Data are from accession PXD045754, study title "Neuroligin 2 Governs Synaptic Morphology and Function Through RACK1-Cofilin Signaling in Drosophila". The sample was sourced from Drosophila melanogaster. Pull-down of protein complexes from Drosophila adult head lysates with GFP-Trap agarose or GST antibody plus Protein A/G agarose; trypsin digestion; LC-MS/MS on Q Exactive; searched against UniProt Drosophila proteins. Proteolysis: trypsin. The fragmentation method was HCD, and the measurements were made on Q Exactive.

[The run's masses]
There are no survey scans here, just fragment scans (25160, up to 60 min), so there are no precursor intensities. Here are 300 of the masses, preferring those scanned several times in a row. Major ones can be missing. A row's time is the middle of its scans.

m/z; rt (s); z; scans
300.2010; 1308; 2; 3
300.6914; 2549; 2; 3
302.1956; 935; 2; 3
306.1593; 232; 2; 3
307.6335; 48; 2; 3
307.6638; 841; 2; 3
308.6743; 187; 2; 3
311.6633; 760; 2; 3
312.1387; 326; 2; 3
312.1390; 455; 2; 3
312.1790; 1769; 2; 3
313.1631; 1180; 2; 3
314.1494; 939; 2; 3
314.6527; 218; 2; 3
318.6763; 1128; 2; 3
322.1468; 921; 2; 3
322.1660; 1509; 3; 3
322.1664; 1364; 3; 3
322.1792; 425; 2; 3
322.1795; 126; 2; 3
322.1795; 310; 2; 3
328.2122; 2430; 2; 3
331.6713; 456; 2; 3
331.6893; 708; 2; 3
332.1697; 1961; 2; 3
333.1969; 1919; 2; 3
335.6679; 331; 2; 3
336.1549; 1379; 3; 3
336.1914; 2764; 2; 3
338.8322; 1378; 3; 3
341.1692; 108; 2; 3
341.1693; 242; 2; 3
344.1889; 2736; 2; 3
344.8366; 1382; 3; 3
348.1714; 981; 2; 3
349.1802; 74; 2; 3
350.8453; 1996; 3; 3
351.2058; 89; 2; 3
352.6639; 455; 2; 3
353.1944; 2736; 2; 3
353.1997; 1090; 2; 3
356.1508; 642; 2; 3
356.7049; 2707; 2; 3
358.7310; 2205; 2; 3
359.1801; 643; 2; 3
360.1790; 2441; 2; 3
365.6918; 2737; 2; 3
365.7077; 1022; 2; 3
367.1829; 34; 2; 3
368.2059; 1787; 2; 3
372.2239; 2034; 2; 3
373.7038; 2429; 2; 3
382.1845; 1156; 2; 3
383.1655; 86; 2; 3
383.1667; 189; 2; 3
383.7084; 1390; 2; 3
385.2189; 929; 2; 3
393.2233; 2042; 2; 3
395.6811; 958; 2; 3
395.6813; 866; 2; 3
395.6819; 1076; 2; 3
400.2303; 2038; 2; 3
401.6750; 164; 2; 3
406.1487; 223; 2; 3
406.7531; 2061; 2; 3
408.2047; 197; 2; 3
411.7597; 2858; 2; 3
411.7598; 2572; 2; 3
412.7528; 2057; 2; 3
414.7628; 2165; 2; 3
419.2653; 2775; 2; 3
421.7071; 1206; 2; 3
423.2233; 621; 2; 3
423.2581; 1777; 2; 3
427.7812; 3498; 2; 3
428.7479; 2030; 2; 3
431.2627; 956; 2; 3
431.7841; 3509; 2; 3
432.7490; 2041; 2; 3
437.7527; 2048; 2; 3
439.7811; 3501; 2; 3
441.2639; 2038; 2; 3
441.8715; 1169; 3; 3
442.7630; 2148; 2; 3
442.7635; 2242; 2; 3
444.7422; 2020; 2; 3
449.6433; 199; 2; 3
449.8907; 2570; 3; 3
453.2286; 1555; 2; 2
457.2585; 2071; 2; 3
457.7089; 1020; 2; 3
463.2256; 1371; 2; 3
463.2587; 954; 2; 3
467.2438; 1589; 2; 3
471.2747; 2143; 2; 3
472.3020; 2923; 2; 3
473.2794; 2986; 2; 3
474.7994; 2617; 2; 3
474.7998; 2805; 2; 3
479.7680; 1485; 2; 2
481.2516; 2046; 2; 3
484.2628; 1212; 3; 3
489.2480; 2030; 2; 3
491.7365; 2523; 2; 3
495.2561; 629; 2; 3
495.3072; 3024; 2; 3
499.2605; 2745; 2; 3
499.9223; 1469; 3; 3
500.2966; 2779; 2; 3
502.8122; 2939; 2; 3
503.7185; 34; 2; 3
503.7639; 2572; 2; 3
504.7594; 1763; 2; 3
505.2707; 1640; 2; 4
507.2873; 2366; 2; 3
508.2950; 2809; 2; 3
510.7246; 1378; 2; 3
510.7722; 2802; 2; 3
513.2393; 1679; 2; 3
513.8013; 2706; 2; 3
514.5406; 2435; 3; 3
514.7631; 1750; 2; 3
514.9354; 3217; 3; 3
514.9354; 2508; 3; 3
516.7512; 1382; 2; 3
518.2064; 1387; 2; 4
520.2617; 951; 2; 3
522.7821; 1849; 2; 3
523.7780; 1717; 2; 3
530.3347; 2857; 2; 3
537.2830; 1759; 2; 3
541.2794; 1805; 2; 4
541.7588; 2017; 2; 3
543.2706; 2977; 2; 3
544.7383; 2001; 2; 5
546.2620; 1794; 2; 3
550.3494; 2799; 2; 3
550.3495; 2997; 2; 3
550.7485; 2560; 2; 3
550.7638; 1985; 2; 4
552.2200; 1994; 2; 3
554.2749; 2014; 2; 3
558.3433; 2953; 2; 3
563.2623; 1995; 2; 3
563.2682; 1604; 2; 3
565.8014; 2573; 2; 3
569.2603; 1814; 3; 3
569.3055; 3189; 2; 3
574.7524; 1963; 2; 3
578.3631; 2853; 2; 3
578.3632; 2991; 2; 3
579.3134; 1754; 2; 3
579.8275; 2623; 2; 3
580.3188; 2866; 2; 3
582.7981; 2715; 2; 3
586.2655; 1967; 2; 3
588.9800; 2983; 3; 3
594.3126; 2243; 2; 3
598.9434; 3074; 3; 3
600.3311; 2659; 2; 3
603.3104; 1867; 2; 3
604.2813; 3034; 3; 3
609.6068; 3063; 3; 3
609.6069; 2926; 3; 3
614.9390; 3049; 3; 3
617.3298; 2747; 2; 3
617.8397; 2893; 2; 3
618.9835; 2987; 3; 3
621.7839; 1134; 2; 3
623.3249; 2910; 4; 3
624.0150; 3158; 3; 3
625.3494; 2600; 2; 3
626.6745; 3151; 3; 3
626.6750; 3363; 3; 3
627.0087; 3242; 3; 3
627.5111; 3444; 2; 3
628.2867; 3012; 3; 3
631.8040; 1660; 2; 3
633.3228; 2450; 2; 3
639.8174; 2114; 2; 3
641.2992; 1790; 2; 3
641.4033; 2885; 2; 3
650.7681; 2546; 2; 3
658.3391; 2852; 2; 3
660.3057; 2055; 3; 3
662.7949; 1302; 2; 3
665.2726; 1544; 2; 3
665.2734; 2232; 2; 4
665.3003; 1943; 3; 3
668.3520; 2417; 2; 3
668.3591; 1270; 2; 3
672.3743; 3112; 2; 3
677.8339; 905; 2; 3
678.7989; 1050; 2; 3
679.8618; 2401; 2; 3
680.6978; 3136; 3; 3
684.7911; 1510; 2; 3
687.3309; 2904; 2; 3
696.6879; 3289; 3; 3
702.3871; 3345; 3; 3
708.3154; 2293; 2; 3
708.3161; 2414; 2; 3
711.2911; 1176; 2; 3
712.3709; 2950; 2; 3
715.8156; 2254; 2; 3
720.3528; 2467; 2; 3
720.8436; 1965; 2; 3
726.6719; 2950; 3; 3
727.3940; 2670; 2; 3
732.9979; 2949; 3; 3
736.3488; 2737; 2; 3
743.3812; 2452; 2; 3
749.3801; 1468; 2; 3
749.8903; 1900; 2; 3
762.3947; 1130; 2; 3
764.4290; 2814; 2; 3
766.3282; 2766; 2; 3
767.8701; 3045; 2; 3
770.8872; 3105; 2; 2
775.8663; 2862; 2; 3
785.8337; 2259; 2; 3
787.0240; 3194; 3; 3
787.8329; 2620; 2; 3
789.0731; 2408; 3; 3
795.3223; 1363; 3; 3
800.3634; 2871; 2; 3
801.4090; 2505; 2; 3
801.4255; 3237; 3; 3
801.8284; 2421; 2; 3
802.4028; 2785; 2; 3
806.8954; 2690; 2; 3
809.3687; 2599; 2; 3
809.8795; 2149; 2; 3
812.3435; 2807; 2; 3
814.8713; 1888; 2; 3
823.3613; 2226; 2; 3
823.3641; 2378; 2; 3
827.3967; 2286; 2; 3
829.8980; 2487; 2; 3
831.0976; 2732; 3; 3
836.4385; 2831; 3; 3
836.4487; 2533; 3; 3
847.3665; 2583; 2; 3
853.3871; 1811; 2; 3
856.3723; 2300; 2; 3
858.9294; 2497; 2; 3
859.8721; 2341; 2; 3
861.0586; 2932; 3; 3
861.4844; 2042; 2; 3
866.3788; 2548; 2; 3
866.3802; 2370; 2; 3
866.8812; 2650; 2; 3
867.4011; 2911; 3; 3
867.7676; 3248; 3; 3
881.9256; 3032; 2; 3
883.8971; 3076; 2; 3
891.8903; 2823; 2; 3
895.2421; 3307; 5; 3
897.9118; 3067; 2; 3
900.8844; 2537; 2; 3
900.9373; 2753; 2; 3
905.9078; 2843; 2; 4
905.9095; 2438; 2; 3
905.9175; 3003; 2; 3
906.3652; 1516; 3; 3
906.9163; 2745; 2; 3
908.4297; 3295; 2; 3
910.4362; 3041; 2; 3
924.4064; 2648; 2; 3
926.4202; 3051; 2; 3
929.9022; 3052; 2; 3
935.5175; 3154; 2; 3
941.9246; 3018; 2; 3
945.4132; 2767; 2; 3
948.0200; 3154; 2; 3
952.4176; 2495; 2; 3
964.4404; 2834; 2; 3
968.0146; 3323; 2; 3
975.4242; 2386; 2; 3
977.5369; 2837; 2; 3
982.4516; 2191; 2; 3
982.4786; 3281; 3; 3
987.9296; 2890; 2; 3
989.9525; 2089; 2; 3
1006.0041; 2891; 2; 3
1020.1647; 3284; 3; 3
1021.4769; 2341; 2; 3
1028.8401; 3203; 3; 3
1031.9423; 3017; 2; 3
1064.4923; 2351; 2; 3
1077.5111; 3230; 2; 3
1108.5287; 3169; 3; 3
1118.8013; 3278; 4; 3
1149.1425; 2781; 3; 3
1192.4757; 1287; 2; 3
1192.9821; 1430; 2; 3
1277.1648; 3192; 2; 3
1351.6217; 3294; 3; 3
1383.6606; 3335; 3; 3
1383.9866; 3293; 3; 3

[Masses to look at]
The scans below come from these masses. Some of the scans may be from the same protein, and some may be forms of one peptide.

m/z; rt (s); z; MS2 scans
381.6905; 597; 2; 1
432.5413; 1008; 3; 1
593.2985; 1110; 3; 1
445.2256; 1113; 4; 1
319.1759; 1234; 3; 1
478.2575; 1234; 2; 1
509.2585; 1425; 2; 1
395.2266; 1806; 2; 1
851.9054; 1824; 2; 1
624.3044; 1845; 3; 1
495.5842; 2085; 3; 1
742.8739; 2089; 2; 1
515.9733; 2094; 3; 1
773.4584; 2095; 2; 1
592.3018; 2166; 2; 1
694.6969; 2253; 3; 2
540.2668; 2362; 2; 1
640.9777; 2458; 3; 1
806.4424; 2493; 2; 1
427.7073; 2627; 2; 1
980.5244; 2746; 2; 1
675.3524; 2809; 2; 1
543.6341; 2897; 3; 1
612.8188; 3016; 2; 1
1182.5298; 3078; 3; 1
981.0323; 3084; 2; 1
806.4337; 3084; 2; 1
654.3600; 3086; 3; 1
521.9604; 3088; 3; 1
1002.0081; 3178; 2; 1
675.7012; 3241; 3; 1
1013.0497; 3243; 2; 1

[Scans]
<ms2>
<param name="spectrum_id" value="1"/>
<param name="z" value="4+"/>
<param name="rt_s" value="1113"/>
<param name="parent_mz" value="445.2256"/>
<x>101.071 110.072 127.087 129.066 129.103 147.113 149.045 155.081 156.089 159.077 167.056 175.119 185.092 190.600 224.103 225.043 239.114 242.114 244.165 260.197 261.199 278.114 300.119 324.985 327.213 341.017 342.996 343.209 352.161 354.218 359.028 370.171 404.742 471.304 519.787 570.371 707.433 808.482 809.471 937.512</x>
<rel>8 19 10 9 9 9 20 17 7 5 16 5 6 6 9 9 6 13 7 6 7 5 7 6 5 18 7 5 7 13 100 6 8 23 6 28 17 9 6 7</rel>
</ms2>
What each peak is: 147.113 [y1], 244.165 [y2], 471.304 [y4], 570.371 [y5], 707.433 [y6], 354.218 [y6^2], 808.482 [y7], 404.742 [y7^2], 937.512 [y8], 519.787 [y9^2], 129.066 [b2], 370.171 [b5], 129.103 [y1-18], 352.161 [b5-18], 101.071 [a2], 224.103 [internal PGS-18], 242.114 [internal PGS], 300.119 [internal PSD], 327.213 [internal VAR], 110.072 [H immonium]
Potential peptides: {"AGPGSPSDATETHVARPK": "very high, 99%"}

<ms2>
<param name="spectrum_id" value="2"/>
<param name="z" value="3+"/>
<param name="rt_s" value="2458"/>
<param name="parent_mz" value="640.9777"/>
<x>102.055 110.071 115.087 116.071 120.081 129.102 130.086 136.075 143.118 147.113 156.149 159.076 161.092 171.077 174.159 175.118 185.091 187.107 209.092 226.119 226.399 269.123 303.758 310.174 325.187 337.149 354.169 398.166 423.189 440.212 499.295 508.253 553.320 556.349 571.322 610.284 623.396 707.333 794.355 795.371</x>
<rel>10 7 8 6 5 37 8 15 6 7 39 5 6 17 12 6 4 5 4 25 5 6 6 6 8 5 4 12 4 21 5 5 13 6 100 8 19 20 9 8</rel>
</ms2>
What each peak is: 147.113 [y1], 310.174 [y2], 610.284 [y5], 707.333 [y6], 354.169 [y6^2], 794.355 [y7], 129.102 [y1-18], 130.086 [y1-17], 171.077 [b2-18], 161.092 [a2], 269.123 [internal PGN], 325.187 [internal PQV], 398.166 [internal PGNE], 440.212 [internal PQVD], 102.055 [E immonium], 136.075 [Y immonium]
Potential peptides: {"STEPQVDVTGLSPGNEYK": "high, 90%"}

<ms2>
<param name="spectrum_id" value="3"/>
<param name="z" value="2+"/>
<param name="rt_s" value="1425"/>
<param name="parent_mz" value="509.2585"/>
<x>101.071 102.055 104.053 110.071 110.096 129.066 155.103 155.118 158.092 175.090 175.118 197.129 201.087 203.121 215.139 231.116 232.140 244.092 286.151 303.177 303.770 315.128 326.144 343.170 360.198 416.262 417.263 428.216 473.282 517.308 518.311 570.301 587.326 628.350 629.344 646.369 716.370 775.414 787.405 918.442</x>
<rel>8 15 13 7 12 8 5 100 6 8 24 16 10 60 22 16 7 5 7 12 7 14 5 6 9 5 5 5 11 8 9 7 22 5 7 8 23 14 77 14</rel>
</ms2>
What each peak is: 175.118 [y1], 232.140 [y2], 360.198 [y3], 473.282 [y4], 587.326 [y5], 716.370 [y6], 787.405 [y7], 918.442 [y8], 231.116 [b2], 158.092 [y1-17], 343.170 [y3-17], 570.301 [y5-17], 203.121 [a2], 201.087 [internal AE], 244.092 [internal EN], 315.128 [internal AEN], 428.216 [internal AENL], 101.071 [Q immonium], 102.055 [E immonium], 104.053 [M immonium]
Potential peptides: {"VMAENLQGR": "very high, 99%"}

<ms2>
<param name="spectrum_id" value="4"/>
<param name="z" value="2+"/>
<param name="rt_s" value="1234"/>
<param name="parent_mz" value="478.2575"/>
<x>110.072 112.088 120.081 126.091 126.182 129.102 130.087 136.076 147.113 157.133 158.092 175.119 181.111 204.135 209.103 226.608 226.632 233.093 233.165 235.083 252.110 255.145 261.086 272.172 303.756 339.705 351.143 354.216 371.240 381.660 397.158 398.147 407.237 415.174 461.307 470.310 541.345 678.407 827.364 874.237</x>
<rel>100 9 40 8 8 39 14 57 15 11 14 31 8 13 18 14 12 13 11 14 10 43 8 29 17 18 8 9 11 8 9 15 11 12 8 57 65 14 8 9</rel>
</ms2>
What each peak is: 175.119 [y1], 272.172 [y2], 371.240 [y3], 470.310 [y4], 541.345 [y5], 678.407 [y6], 339.705 [y6^2], 415.174 [b3], 158.092 [y1-17], 255.145 [y2-17], 354.216 [y3-17], 261.086 [b2-17], 397.158 [b3-18], 398.147 [b3-17], 209.103 [internal HA], 252.110 [internal NH], 110.072 [H immonium], 112.088 [R-17 immonium], 136.076 [Y immonium]
Potential peptides: {"YNHAVVPR": "very high, 99%"}

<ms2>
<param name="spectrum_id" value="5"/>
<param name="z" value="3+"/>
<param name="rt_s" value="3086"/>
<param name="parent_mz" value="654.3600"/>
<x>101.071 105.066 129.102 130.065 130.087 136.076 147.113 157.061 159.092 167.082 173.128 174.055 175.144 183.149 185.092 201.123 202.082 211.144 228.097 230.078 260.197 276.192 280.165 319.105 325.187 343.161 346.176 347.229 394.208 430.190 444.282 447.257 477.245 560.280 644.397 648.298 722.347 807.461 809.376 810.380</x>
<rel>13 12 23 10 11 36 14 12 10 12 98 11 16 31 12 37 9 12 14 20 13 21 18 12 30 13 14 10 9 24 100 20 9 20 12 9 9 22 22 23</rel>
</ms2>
What each peak is: 147.113 [y1], 260.197 [y2], 347.229 [y3], 444.282 [y4], 644.397 [y6], 807.461 [y7], 201.123 [b2], 430.190 [b4], 129.102 [y1-18], 130.087 [y1-17], 173.128 [a2], 167.082 [internal PS-18], 183.149 [internal IP-28], 185.092 [internal PS], 202.082 [internal NS], 211.144 [internal IP], 230.078 [internal ND], 325.187 [internal PIN], 343.161 [internal NDI], 136.076 [Y immonium]
Potential peptides: {"TVNDIPINSTVYTVPSLK": "high, 90%"}

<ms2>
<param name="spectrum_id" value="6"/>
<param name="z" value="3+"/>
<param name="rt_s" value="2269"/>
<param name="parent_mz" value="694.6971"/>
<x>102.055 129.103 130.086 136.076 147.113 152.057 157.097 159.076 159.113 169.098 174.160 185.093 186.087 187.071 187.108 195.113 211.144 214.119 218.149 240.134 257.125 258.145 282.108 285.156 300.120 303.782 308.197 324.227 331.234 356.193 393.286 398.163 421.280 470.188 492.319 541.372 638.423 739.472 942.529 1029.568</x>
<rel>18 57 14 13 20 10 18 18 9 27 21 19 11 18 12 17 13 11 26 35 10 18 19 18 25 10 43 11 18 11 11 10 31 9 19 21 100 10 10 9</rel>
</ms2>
What each peak is: 147.113 [y1], 218.149 [y2], 331.234 [y3], 541.372 [y5], 638.423 [y6], 739.472 [y7], 187.108 [b2], 258.145 [b3], 129.103 [y1-18], 130.086 [y1-17], 169.098 [b2-18], 240.134 [b3-18], 159.113 [a2], 257.125 [internal NAA], 282.108 [internal PSD-18], 285.156 [internal AVN], 300.120 [internal PSD], 308.197 [internal PPI], 324.227 [internal PII], 356.193 [internal AVNA], 421.280 [internal PPII], 492.319 [internal PPIIA], 102.055 [E immonium]
Potential peptides: {"VSAVNAAGTGEPSDSTPPIIAK": "high, 90%"}

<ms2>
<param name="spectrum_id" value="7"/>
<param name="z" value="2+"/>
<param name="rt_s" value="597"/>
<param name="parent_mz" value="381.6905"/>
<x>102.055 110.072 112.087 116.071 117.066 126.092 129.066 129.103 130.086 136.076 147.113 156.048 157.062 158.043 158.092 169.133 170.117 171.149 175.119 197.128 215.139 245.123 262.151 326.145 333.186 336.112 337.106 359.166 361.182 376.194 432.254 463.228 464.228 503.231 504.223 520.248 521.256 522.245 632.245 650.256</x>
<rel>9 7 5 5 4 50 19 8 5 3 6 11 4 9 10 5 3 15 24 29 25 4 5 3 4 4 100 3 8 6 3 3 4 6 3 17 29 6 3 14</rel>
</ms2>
What each peak is: 175.119 [y1], 262.151 [y2], 376.194 [y3], 463.228 [y4], 520.248 [y5], 158.092 [y1-17], 245.123 [y2-17], 359.166 [y3-17], 102.055 [a1], 215.139 [a2], 112.087 [R-17 immonium]
Potential peptides: {"EIGSNSR": "high, 95%"}

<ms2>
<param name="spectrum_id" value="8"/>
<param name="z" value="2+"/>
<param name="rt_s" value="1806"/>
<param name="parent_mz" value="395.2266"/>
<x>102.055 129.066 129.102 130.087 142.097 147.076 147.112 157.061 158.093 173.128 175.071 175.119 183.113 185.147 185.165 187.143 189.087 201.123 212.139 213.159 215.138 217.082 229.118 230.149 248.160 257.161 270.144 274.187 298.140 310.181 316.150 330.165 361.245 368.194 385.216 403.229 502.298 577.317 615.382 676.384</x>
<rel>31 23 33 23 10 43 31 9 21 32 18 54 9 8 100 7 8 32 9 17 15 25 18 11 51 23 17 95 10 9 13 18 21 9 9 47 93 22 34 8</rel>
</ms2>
What each peak is: 175.119 [y1], 274.187 [y2], 403.229 [y3], 502.298 [y4], 615.382 [y5], 175.071 [b2], 158.093 [y1-17], 257.161 [y2-17], 385.216 [y3-18], 157.061 [b2-18], 270.144 [b3-18], 147.076 [a2], 173.128 [internal SL-28], 183.113 [internal SL-18], 185.165 [internal LV-28], 201.123 [internal SL], 213.159 [internal LV], 229.118 [internal VE], 102.055 [E immonium]
Potential peptides: {"SSLVEVR": "very high, 99%"}

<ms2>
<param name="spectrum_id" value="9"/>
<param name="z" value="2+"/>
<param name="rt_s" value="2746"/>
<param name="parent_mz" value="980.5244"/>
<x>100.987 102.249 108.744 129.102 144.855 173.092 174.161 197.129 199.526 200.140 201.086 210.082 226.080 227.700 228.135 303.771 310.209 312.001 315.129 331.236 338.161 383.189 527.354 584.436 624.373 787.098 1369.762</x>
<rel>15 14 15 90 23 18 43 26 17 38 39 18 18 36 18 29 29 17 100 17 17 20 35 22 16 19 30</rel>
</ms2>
What each peak is: 331.236 [y3], 527.354 [y5], 1369.762 [y14], 201.086 [b2], 315.129 [b3], 129.102 [y1-18], 200.140 [y2-18], 173.092 [a2]
Potential peptides: {"AENIYGASEALEGKPVLAK": "high, 90%"}

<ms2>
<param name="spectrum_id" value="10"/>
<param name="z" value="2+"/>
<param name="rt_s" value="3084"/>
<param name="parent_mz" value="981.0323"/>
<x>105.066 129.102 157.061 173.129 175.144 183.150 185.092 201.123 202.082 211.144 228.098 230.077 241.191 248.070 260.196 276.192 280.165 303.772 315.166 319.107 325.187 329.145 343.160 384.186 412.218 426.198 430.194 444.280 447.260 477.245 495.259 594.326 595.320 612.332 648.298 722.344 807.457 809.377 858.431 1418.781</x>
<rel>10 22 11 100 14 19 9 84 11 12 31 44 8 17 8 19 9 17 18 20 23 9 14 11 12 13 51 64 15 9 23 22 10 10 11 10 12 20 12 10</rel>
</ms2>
Same neutral mass as scan 5, in a different charge state and at about the same time. Shared peaks include that scan's b2, b4, y2, y4 and y7.
What each peak is: 260.196 [y2], 444.280 [y4], 807.457 [y7], 1418.781 [y13], 201.123 [b2], 315.166 [b3], 430.194 [b4], 129.102 [y1-18], 173.129 [a2], 183.150 [internal IP-28], 185.092 [internal PS], 202.082 [internal NS], 211.144 [internal IP], 230.077 [internal ND], 325.187 [internal PIN], 329.145 [internal VND], 343.160 [internal NDI], 412.218 [internal PINS], 612.332 [internal PINSTV]
Potential peptides: {"TVNDIPINSTVYTVPSLK": "high, 90%"}

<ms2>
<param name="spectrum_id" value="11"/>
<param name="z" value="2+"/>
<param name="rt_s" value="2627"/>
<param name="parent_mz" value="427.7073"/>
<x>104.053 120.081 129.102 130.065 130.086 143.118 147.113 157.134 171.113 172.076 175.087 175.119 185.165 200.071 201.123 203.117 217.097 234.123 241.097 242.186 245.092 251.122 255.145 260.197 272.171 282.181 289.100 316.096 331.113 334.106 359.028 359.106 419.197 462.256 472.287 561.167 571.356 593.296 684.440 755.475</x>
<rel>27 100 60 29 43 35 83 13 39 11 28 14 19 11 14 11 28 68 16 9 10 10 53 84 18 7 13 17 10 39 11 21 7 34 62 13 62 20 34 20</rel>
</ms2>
What each peak is: 147.113 [y1], 260.197 [y2], 462.256 [y4], 593.296 [y5], 129.102 [y1-18], 130.086 [y1-17], 242.186 [y2-18], 245.092 [b2-17], 234.123 [a2], 419.197 [p-17^2], 316.096 [internal MSD-18], 334.106 [internal MSD], 104.053 [M immonium], 120.081 [F immonium]
Potential peptides: {"NFMSDIK": "very high, 99%"}

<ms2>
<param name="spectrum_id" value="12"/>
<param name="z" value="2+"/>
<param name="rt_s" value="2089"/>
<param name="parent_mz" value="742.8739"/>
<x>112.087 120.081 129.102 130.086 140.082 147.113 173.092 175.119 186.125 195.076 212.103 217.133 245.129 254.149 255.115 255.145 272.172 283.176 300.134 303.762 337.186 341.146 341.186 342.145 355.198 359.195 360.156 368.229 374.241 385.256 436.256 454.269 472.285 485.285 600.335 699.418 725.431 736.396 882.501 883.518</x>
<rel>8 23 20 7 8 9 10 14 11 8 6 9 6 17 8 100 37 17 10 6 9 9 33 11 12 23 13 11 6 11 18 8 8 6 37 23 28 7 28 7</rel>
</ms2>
What each peak is: 147.113 [y1], 374.241 [y3], 600.335 [y5], 882.501 [y8], 212.103 [b2], 129.102 [y1-18], 130.086 [y1-17], 195.076 [b2-17], 342.145 [b3-17], 283.176 [internal PGK], 337.186 [internal KPE-18], 341.146 [internal PEN], 355.198 [internal KPE], 360.156 [internal PFD], 120.081 [F immonium]
Potential peptides: {"NPFDEPGKPENLK": "high, 90%"}

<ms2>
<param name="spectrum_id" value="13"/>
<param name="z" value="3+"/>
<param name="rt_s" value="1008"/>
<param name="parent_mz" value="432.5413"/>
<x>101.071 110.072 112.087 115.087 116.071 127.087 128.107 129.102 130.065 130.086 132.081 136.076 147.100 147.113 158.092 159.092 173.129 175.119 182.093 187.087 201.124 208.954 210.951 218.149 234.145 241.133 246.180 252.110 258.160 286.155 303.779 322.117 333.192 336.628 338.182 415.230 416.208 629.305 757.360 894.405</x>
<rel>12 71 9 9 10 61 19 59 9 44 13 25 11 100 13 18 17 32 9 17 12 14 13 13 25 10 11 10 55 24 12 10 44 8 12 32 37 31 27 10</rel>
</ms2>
What each peak is: 175.119 [y1], 338.182 [y2], 629.305 [y4], 757.360 [y5], 201.124 [b2], 158.092 [y1-17], 173.129 [a2], 101.071 [Q immonium], 110.072 [H immonium], 112.087 [R-17 immonium], 136.076 [Y immonium]
Potential peptides: {"VTSNHQYQYR": "very high, 99%"}

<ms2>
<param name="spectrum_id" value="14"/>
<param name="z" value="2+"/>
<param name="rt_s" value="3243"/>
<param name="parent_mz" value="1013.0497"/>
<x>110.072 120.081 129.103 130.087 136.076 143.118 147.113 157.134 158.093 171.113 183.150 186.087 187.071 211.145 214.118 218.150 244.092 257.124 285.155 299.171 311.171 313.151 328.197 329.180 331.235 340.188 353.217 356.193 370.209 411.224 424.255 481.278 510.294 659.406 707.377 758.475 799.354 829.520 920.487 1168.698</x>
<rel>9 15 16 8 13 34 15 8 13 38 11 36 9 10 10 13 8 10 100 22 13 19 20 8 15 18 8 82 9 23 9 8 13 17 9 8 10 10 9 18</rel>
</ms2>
What each peak is: 147.113 [y1], 218.150 [y2], 331.235 [y3], 659.406 [y6], 758.475 [y7], 829.520 [y8], 1168.698 [y11], 171.113 [b2], 285.155 [b3], 356.193 [b4], 129.103 [y1-18], 130.087 [y1-17], 143.118 [a2], 328.197 [a4], 158.093 [internal NA-28], 183.150 [internal PL-28], 186.087 [internal NA], 187.071 [internal GE], 211.145 [internal PL], 214.118 [internal VN], 299.171 [internal NAI], 311.171 [internal NTI-18], 329.180 [internal NTI], 340.188 [internal PLE], 411.224 [internal PLEA], 510.294 [internal PLEAV]
Potential peptides: {"AVNAIGESDPLEAVNTIIAK": "very high, 99%"}

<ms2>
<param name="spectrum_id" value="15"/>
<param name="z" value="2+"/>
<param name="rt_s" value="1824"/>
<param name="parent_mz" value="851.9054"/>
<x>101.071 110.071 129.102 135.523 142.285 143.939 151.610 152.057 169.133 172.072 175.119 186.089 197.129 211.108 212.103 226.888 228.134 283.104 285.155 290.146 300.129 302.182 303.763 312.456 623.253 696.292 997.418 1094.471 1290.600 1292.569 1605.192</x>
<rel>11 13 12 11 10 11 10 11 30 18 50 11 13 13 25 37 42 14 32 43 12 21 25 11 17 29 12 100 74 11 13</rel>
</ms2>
What each peak is: 175.119 [y1], 290.146 [y2], 696.292 [y5], 997.418 [y8], 1094.471 [y9], 1290.600 [y11], 228.134 [b2], 285.155 [b3], 211.108 [b2-17], 169.133 [internal PV-28], 172.072 [internal NG], 186.089 [internal GQ], 197.129 [internal PV], 300.129 [internal NGQ], 101.071 [Q immonium]
Potential peptides: {"INGQPVPTAEYQDDR": "very high, 99%"}

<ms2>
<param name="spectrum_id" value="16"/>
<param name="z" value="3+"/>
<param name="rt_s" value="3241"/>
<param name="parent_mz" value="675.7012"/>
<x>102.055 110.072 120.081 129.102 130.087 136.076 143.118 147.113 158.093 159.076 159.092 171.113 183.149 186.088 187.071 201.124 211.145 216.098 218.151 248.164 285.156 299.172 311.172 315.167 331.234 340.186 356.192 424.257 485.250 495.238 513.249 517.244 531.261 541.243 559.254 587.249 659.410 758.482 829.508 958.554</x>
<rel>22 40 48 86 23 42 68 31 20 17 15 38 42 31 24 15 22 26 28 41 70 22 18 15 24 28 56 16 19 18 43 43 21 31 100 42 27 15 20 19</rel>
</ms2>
The same neutral mass as scan 14, in a different charge state and at about the same time. The peaks in common include scan 14's b3, b4, y1, y2, y3, y6, y7 and y8.
What each peak is: 147.113 [y1], 218.151 [y2], 331.234 [y3], 659.410 [y6], 758.482 [y7], 829.508 [y8], 958.554 [y9], 171.113 [b2], 285.156 [b3], 356.192 [b4], 129.102 [y1-18], 130.087 [y1-17], 201.124 [y2-17], 143.118 [a2], 299.172 [internal NAI], 315.167 [internal VNT], 340.186 [internal PLE], 102.055 [E immonium]
Potential peptides: {"AVNAIGESDPLEAVNTIIAK": "very high, 99%"}

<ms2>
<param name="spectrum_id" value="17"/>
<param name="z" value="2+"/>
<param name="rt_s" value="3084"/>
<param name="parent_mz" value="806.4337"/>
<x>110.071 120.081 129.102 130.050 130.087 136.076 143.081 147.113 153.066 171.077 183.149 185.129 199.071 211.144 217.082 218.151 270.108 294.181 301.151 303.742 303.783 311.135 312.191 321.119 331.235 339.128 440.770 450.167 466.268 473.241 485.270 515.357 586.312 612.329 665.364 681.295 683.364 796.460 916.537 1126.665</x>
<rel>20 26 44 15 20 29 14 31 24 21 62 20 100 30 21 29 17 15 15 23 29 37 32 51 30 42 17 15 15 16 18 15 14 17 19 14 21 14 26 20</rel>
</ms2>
What each peak is: 147.113 [y1], 218.151 [y2], 331.235 [y3], 515.357 [y5], 270.108 [b3], 129.102 [y1-18], 130.087 [y1-17], 339.128 [b4-18], 294.181 [internal PLT-18], 301.151 [internal TAQ], 312.191 [internal PLT]
Potential peptides: {"(-17.03)-QGTSEPLTTAQAIIAK": "high, 90%"}

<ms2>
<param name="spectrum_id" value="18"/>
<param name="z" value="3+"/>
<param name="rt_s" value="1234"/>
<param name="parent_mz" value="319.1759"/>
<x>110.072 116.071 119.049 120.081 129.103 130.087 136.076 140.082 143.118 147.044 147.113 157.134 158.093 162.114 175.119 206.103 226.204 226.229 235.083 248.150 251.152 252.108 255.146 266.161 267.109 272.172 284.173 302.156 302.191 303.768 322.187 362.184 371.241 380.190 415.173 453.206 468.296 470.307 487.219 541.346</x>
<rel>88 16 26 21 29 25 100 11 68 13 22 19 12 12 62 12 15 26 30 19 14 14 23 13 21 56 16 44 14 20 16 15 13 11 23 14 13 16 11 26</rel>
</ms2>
Same neutral mass as scan 4, in a different charge state and at about the same time. Shared peaks include that scan's b3, y1, y2, y3, y4 and y5.
What each peak is: 175.119 [y1], 272.172 [y2], 371.241 [y3], 470.307 [y4], 541.346 [y5], 415.173 [b3], 158.093 [y1-17], 255.146 [y2-17], 252.108 [internal NH], 110.072 [H immonium], 136.076 [Y immonium]
Potential peptides: {"YNHAVVPR": "very high, 99%"}

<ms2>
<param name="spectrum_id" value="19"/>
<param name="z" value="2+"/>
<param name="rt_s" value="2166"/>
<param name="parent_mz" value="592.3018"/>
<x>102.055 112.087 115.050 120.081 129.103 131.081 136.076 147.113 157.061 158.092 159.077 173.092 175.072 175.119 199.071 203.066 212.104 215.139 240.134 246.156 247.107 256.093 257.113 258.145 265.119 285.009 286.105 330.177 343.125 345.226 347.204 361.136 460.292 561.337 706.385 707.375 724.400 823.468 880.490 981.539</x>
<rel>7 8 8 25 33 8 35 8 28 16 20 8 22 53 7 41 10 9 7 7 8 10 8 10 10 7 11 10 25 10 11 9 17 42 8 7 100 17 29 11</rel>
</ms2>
What each peak is: 175.119 [y1], 246.156 [y2], 347.204 [y3], 460.292 [y4], 561.337 [y5], 724.400 [y6], 823.468 [y7], 880.490 [y8], 981.539 [y9], 203.066 [b2], 361.136 [b4], 158.092 [y1-17], 330.177 [y3-17], 706.385 [y6-18], 707.375 [y6-17], 286.105 [b3-18], 343.125 [b4-18], 175.072 [a2], 131.081 [internal TG-28], 159.077 [internal TG], 173.092 [internal TA], 215.139 [internal TL], 240.134 [internal TGV-18], 247.107 [internal YT-18], 258.145 [internal TGV], 265.119 [internal YT], 112.087 [R-17 immonium], 136.076 [Y immonium]
Potential peptides: {"SDTGVYTLTAR": "very high, 99%"}

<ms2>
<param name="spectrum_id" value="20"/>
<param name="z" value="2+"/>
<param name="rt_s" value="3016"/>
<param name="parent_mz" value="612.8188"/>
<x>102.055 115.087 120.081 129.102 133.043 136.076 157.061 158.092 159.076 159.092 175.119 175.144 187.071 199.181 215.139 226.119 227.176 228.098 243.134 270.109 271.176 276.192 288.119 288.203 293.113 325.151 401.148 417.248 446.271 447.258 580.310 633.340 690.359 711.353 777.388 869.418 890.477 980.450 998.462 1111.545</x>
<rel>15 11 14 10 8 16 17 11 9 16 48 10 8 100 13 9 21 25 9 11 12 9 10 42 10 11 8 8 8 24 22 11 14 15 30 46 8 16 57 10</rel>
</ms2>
What each peak is: 175.119 [y1], 288.203 [y2], 417.248 [y3], 580.310 [y4], 711.353 [y5], 869.418 [y7], 998.462 [y8], 1111.545 [y9], 227.176 [b2], 158.092 [y1-17], 271.176 [y2-17], 980.450 [y8-18], 199.181 [a2], 159.076 [internal GT], 187.071 [internal EG], 215.139 [internal LE-28], 243.134 [internal LE], 270.109 [internal EGT-18], 288.119 [internal EGT], 293.113 [internal YE], 102.055 [E immonium], 136.076 [Y immonium]
Potential peptides: {"LLEGTMYELR": "very high, 99%"}

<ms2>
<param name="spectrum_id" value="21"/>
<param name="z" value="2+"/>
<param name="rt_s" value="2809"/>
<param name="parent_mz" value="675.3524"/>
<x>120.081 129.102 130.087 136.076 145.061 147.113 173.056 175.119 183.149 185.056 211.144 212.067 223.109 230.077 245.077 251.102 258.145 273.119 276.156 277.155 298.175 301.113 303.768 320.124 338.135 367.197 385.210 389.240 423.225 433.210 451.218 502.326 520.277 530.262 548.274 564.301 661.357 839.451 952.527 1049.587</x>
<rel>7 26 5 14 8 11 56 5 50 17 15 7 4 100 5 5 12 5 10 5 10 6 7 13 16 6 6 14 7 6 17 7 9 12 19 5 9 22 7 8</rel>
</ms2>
What each peak is: 147.113 [y1], 276.156 [y2], 389.240 [y3], 502.326 [y4], 839.451 [y7], 952.527 [y8], 1049.587 [y9], 173.056 [b2], 230.077 [b3], 301.113 [b4], 129.102 [y1-18], 130.087 [y1-17], 258.145 [y2-18], 212.067 [b3-18], 145.061 [a2], 273.119 [a4], 183.149 [internal PI-28], 211.144 [internal PI], 223.109 [internal SY-28], 251.102 [internal SY], 277.155 [internal YI], 298.175 [internal PIS], 320.124 [internal SSY-18], 338.135 [internal SSY], 385.210 [internal PISS], 451.218 [internal ISSY], 548.274 [internal PISSY], 661.357 [internal PISSYI], 136.076 [Y immonium]
Potential peptides: {"DGGAPISSYIIEK": "very high, 99%"}

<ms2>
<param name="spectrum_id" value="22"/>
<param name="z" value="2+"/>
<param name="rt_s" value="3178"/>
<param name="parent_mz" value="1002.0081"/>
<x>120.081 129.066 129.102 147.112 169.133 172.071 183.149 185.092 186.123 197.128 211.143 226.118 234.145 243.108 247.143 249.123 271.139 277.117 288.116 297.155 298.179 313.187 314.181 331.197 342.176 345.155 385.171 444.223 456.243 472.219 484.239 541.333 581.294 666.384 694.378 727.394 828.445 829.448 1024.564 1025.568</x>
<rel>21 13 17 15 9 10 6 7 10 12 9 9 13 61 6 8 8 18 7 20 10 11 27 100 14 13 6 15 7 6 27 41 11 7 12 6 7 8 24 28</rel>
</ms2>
What each peak is: 147.112 [y1], 234.145 [y2], 331.197 [y3], 541.333 [y5], 727.394 [y7], 828.445 [y8], 1024.564 [y10], 129.066 [b2], 243.108 [b3], 342.176 [b4], 129.102 [y1-18], 313.187 [y3-18], 472.219 [b5-17], 314.181 [a4], 169.133 [internal VP-28], 172.071 [internal GN], 183.149 [internal PL-28], 185.092 [internal PS], 197.128 [internal VP], 211.143 [internal PL], 247.143 [internal VF], 249.123 [internal FE-28], 271.139 [internal GNV], 277.117 [internal FE], 288.116 [internal TGE], 385.171 [internal TGEP], 484.239 [internal PVTGE], 581.294 [internal PVTGEP], 120.081 [F immonium], 829.448 [y8 isotope], 1025.568 [y10 isotope]
Potential peptides: {"AGNVFEFDVPVTGEPLPSK": "very high, 99%"}

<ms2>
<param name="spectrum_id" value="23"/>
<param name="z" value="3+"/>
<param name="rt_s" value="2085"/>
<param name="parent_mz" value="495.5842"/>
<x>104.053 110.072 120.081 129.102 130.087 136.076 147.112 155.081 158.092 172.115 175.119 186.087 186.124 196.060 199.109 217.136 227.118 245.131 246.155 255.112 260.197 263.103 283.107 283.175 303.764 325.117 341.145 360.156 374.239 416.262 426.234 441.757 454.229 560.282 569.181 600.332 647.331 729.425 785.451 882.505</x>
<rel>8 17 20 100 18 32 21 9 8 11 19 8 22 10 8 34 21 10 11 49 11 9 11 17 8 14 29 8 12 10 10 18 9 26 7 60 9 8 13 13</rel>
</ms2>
Same neutral mass as scan 12, at another charge and at about the same time. The peaks in common include that scan's y1, y3, y5 and y8.
What each peak is: 147.112 [y1], 260.197 [y2], 374.239 [y3], 600.332 [y5], 785.451 [y7], 882.505 [y8], 441.757 [y8^2], 129.102 [y1-18], 130.087 [y1-17], 283.175 [internal PGK], 341.145 [internal PEN], 360.156 [internal PFD], 454.229 [internal PENL], 120.081 [F immonium]
Potential peptides: {"NPFDEPGKPENLK": "very high, 99%"}

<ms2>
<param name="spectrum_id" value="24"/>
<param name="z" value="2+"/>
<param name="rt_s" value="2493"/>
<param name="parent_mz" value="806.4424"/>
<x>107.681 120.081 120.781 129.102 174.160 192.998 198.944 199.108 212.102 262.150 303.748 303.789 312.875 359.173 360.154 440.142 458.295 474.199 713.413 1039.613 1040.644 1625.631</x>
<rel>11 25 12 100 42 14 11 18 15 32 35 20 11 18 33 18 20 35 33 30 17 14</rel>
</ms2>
What each peak is: 458.295 [y4], 713.413 [y7], 1039.613 [y10], 212.102 [b2], 359.173 [b3], 474.199 [b4], 129.102 [y1-18], 360.154 [internal PFD], 120.081 [F immonium]
Potential peptides: {"NPFDVPTKPGTPTIK": "high, 90%"}

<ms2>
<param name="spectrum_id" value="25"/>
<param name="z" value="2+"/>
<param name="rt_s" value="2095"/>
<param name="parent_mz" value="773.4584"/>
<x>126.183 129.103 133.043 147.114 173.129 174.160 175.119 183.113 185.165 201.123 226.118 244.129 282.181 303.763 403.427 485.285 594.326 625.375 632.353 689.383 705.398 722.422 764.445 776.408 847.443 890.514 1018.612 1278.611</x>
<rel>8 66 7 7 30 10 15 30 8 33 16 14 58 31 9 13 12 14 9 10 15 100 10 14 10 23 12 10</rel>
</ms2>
What each peak is: 147.114 [y1], 625.375 [y6], 722.422 [y7], 890.514 [y9], 201.123 [b2], 1018.612 [b10], 129.103 [y1-18], 705.398 [y7-17], 183.113 [b2-18], 282.181 [b3-18], 173.129 [a2], 764.445 [p-18^2], 244.129 [internal DK]
Potential peptides: {"VTVIDKPAPPNGPLK": "high, 90%"}

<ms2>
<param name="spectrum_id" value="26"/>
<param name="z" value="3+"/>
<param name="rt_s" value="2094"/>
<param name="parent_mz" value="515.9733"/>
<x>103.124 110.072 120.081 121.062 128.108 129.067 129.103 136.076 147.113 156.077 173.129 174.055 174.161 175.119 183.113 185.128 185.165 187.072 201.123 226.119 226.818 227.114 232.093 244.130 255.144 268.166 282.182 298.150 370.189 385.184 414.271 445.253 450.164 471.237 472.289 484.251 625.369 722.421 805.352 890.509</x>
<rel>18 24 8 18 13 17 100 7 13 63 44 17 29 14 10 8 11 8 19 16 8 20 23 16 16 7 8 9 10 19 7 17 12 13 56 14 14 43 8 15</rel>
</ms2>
The same neutral mass as scan 25, at another charge and at about the same time. Shared peaks include scan 25's b2, y1, y6, y7 and y9.
What each peak is: 147.113 [y1], 414.271 [y4], 625.369 [y6], 722.421 [y7], 890.509 [y9], 201.123 [b2], 129.103 [y1-18], 183.113 [b2-18], 282.182 [b3-18], 173.129 [a2], 268.166 [internal GPL]
Potential peptides: {"VTVIDKPAPPNGPLK": "high, 90%"}

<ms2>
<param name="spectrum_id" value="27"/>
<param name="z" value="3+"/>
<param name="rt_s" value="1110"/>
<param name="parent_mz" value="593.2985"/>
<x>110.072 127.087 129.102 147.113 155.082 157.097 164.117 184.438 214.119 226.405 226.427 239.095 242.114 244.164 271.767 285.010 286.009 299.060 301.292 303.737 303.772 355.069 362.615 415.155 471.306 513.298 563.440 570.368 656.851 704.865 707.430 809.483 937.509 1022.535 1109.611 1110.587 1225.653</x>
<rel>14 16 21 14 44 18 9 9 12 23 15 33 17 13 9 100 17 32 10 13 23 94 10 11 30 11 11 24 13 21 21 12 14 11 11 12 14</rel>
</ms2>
The same neutral mass as scan 1, at another charge and at about the same time. Shared peaks include scan 1's y1, y2, y4, y5, y6 and y8.
What each peak is: 147.113 [y1], 244.164 [y2], 471.306 [y4], 570.368 [y5], 707.430 [y6], 937.509 [y8], 1109.611 [y10], 704.865 [y13^2], 129.102 [y1-18], 242.114 [internal PGS], 110.072 [H immonium]
Potential peptides: {"AGPGSPSDATETHVARPK": "high, 90%"}

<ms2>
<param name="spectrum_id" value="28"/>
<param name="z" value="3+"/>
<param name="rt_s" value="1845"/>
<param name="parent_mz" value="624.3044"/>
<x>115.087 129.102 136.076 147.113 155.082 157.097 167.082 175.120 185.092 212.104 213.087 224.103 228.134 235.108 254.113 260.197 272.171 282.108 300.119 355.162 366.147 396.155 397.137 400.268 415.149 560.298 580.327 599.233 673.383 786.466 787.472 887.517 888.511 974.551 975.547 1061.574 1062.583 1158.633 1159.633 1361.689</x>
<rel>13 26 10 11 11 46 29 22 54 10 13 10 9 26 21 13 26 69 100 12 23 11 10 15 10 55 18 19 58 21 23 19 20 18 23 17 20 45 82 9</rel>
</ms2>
What each peak is: 175.120 [y1], 272.171 [y2], 400.268 [y3], 560.298 [y4], 673.383 [y5], 786.466 [y6], 887.517 [y7], 974.551 [y8], 1061.574 [y9], 1158.633 [y10], 212.104 [b3], 396.155 [b5-18], 282.108 [internal PSD-18], 300.119 [internal PSD], 415.149 [internal DPSD], 599.233 [internal PSDPSD], 1062.583 [y9 isotope]
Potential peptides: {"GGPSDPSDPSSTIIC(+57.02)KPR": "very high, 99%"}

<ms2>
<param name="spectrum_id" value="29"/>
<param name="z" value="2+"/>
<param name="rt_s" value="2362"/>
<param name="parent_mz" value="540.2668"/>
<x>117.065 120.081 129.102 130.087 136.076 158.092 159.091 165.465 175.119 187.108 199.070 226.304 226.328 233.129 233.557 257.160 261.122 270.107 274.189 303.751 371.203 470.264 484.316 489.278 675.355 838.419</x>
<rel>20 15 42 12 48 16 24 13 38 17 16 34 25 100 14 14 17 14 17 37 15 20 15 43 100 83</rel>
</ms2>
What each peak is: 175.119 [y1], 274.189 [y2], 489.278 [y4], 675.355 [y5], 838.419 [y6], 158.092 [y1-17], 257.160 [y2-17], 371.203 [y3-17], 117.065 [a2], 233.129 [internal PY-28], 261.122 [internal PY], 136.076 [Y immonium], 159.091 [W immonium]
Potential peptides: {"GSPYWTNVR": "very high, 99%"}

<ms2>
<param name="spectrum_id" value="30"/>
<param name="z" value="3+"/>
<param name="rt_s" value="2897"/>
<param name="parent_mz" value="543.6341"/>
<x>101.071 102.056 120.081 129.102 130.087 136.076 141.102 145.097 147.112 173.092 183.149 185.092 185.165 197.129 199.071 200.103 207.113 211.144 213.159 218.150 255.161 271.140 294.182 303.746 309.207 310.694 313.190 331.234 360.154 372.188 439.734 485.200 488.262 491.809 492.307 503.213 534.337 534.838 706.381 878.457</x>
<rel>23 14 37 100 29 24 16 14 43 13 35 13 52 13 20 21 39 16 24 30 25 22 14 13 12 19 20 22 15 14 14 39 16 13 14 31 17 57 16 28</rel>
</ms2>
Against scan 17, this peptide measures about 17.03 Da heavier. Shared peaks include scan 17's y1, y2 and y3.
What each peak is: 147.112 [y1], 218.150 [y2], 331.234 [y3], 503.213 [b5], 129.102 [y1-18], 130.087 [y1-17], 485.200 [b5-18], 101.071 [a1], 271.140 [internal AQA], 372.188 [internal TAQA], 102.056 [E immonium]
Potential peptides: {"QGTSEPLTTAQAIIAK": "high, 90%"}

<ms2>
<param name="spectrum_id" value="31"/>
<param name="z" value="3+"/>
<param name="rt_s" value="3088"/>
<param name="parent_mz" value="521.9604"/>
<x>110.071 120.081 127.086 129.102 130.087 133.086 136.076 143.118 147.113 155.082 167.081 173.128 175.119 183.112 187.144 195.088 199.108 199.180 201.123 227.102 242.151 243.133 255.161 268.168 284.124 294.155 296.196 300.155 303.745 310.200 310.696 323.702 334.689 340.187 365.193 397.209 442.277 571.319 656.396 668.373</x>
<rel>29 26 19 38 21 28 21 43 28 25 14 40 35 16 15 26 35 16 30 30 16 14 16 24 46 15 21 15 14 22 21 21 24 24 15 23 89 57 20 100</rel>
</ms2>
What each peak is: 175.119 [y1], 442.277 [y4], 571.319 [y5], 668.373 [y6], 334.689 [y6^2], 201.123 [b2], 183.112 [b2-18], 296.196 [b3-18], 173.128 [a2], 268.168 [internal GPL], 284.124 [internal DAP], 300.155 [internal LDA], 397.209 [internal LDAP]
Potential peptides: {"VTILDAPSVPEGPLR": "high, 90%"}

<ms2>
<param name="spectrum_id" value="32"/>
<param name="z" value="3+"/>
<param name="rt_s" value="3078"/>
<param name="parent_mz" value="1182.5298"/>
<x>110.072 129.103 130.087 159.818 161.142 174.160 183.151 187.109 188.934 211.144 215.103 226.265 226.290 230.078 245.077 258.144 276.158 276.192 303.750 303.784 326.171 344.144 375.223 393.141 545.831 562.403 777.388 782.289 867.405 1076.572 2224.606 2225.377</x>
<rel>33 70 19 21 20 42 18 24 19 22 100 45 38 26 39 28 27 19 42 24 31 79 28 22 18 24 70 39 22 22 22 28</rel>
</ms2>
What each peak is: 276.158 [y2], 375.223 [y3], 1076.572 [y9], 215.103 [b2], 344.144 [b3], 129.103 [y1-18], 130.087 [y1-17], 258.144 [y2-18], 187.109 [a2], 230.078 [internal DGG], 326.171 [internal PID], 393.141 [internal DNY], 110.072 [H immonium]
Potential peptides: {"VDEINSESC(+57.02)TLHWNPPDDDGGQPIDNYVVEK isolated at M+3": "low, 55%"}

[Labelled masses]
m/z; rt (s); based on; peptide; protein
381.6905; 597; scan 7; EIGSNSR; Bent, isoform F (D1YSG0)
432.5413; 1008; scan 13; VTSNHQYQYR; Bent, isoform F (D1YSG0)
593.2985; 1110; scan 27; AGPGSPSDATETHVARPK; Bent, isoform F (D1YSG0)
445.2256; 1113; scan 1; AGPGSPSDATETHVARPK; Bent, isoform F (D1YSG0)
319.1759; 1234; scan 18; YNHAVVPR; Bent, isoform F (D1YSG0)
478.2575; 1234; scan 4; YNHAVVPR; Bent, isoform F (D1YSG0)
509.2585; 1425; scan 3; VMAENLQGR; Bent, isoform F (D1YSG0)
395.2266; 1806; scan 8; SSLVEVR; Bent, isoform F (D1YSG0)
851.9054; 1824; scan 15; INGQPVPTAEYQDDR; Bent, isoform F (D1YSG0)
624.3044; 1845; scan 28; GGPSDPSDPSSTIIC(+57.02)KPR; Bent, isoform F (D1YSG0)
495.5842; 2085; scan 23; NPFDEPGKPENLK; Bent, isoform F (D1YSG0)
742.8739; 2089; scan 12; NPFDEPGKPENLK; Bent, isoform F (D1YSG0)
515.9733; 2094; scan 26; VTVIDKPAPPNGPLK; Bent, isoform F (D1YSG0)
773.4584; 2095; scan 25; VTVIDKPAPPNGPLK; Bent, isoform F (D1YSG0)
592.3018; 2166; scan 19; SDTGVYTLTAR; Bent, isoform F (D1YSG0)
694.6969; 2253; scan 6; VSAVNAAGTGEPSDSTPPIIAK; Bent, isoform F (D1YSG0)
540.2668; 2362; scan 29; GSPYWTNVR; Bent, isoform F (D1YSG0)
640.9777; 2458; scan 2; STEPQVDVTGLSPGNEYK; Bent, isoform F (D1YSG0)
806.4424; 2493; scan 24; NPFDVPTKPGTPTIK; Bent, isoform F (D1YSG0)
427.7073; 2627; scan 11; NFMSDIK; Bent, isoform F (D1YSG0)
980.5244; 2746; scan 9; AENIYGASEALEGKPVLAK; Bent, isoform F (D1YSG0)
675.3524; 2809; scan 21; DGGAPISSYIIEK; Bent, isoform F (D1YSG0)
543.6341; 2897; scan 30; QGTSEPLTTAQAIIAK; Bent, isoform F (D1YSG0)
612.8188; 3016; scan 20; LLEGTMYELR; Bent, isoform F (D1YSG0)
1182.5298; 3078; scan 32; VDEINSESC(+57.02)TLHWNPPDDDGGQPIDNYVVEK isolated at M+3 (uncertain); Bent, isoform F (D1YSG0), if the peptide is right
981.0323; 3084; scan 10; TVNDIPINSTVYTVPSLK; Bent, isoform F (D1YSG0)
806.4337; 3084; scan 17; (-17.03)-QGTSEPLTTAQAIIAK; Bent, isoform F (D1YSG0)
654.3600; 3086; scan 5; TVNDIPINSTVYTVPSLK; Bent, isoform F (D1YSG0)
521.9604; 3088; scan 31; VTILDAPSVPEGPLR; Bent, isoform F (D1YSG0)
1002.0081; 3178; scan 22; AGNVFEFDVPVTGEPLPSK; Bent, isoform F (D1YSG0)
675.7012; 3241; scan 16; AVNAIGESDPLEAVNTIIAK; Bent, isoform F (D1YSG0)
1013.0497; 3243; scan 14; AVNAIGESDPLEAVNTIIAK; Bent, isoform F (D1YSG0)

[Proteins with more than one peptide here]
- Scans 1, 2, 3, 4, 5, 6, 7, 8, 9, 10, 11, 12, 13, 14, 15, 16, 17, 18, 19, 20, 21, 22, 23, 24, 25, 26, 27, 28, 29, 30 and 31: 24 peptides of Bent, isoform F (bt, D1YSG0). These scans cover residues 4832-4849, 4874-4886, 4952-4973, 4984-4990, 5067-5081, 5154-5184, 5255-5272, 5281-5287, 5290-5308, 5342-5352, 5364-5378, 5496-5508, 5549-5566, 5610-5616, 5739-5758, 5806-5814, 6017-6043, 6111-6135, 6335-6353 and 6507-6524 of its 8933 residues. Scan 32 may belong here too.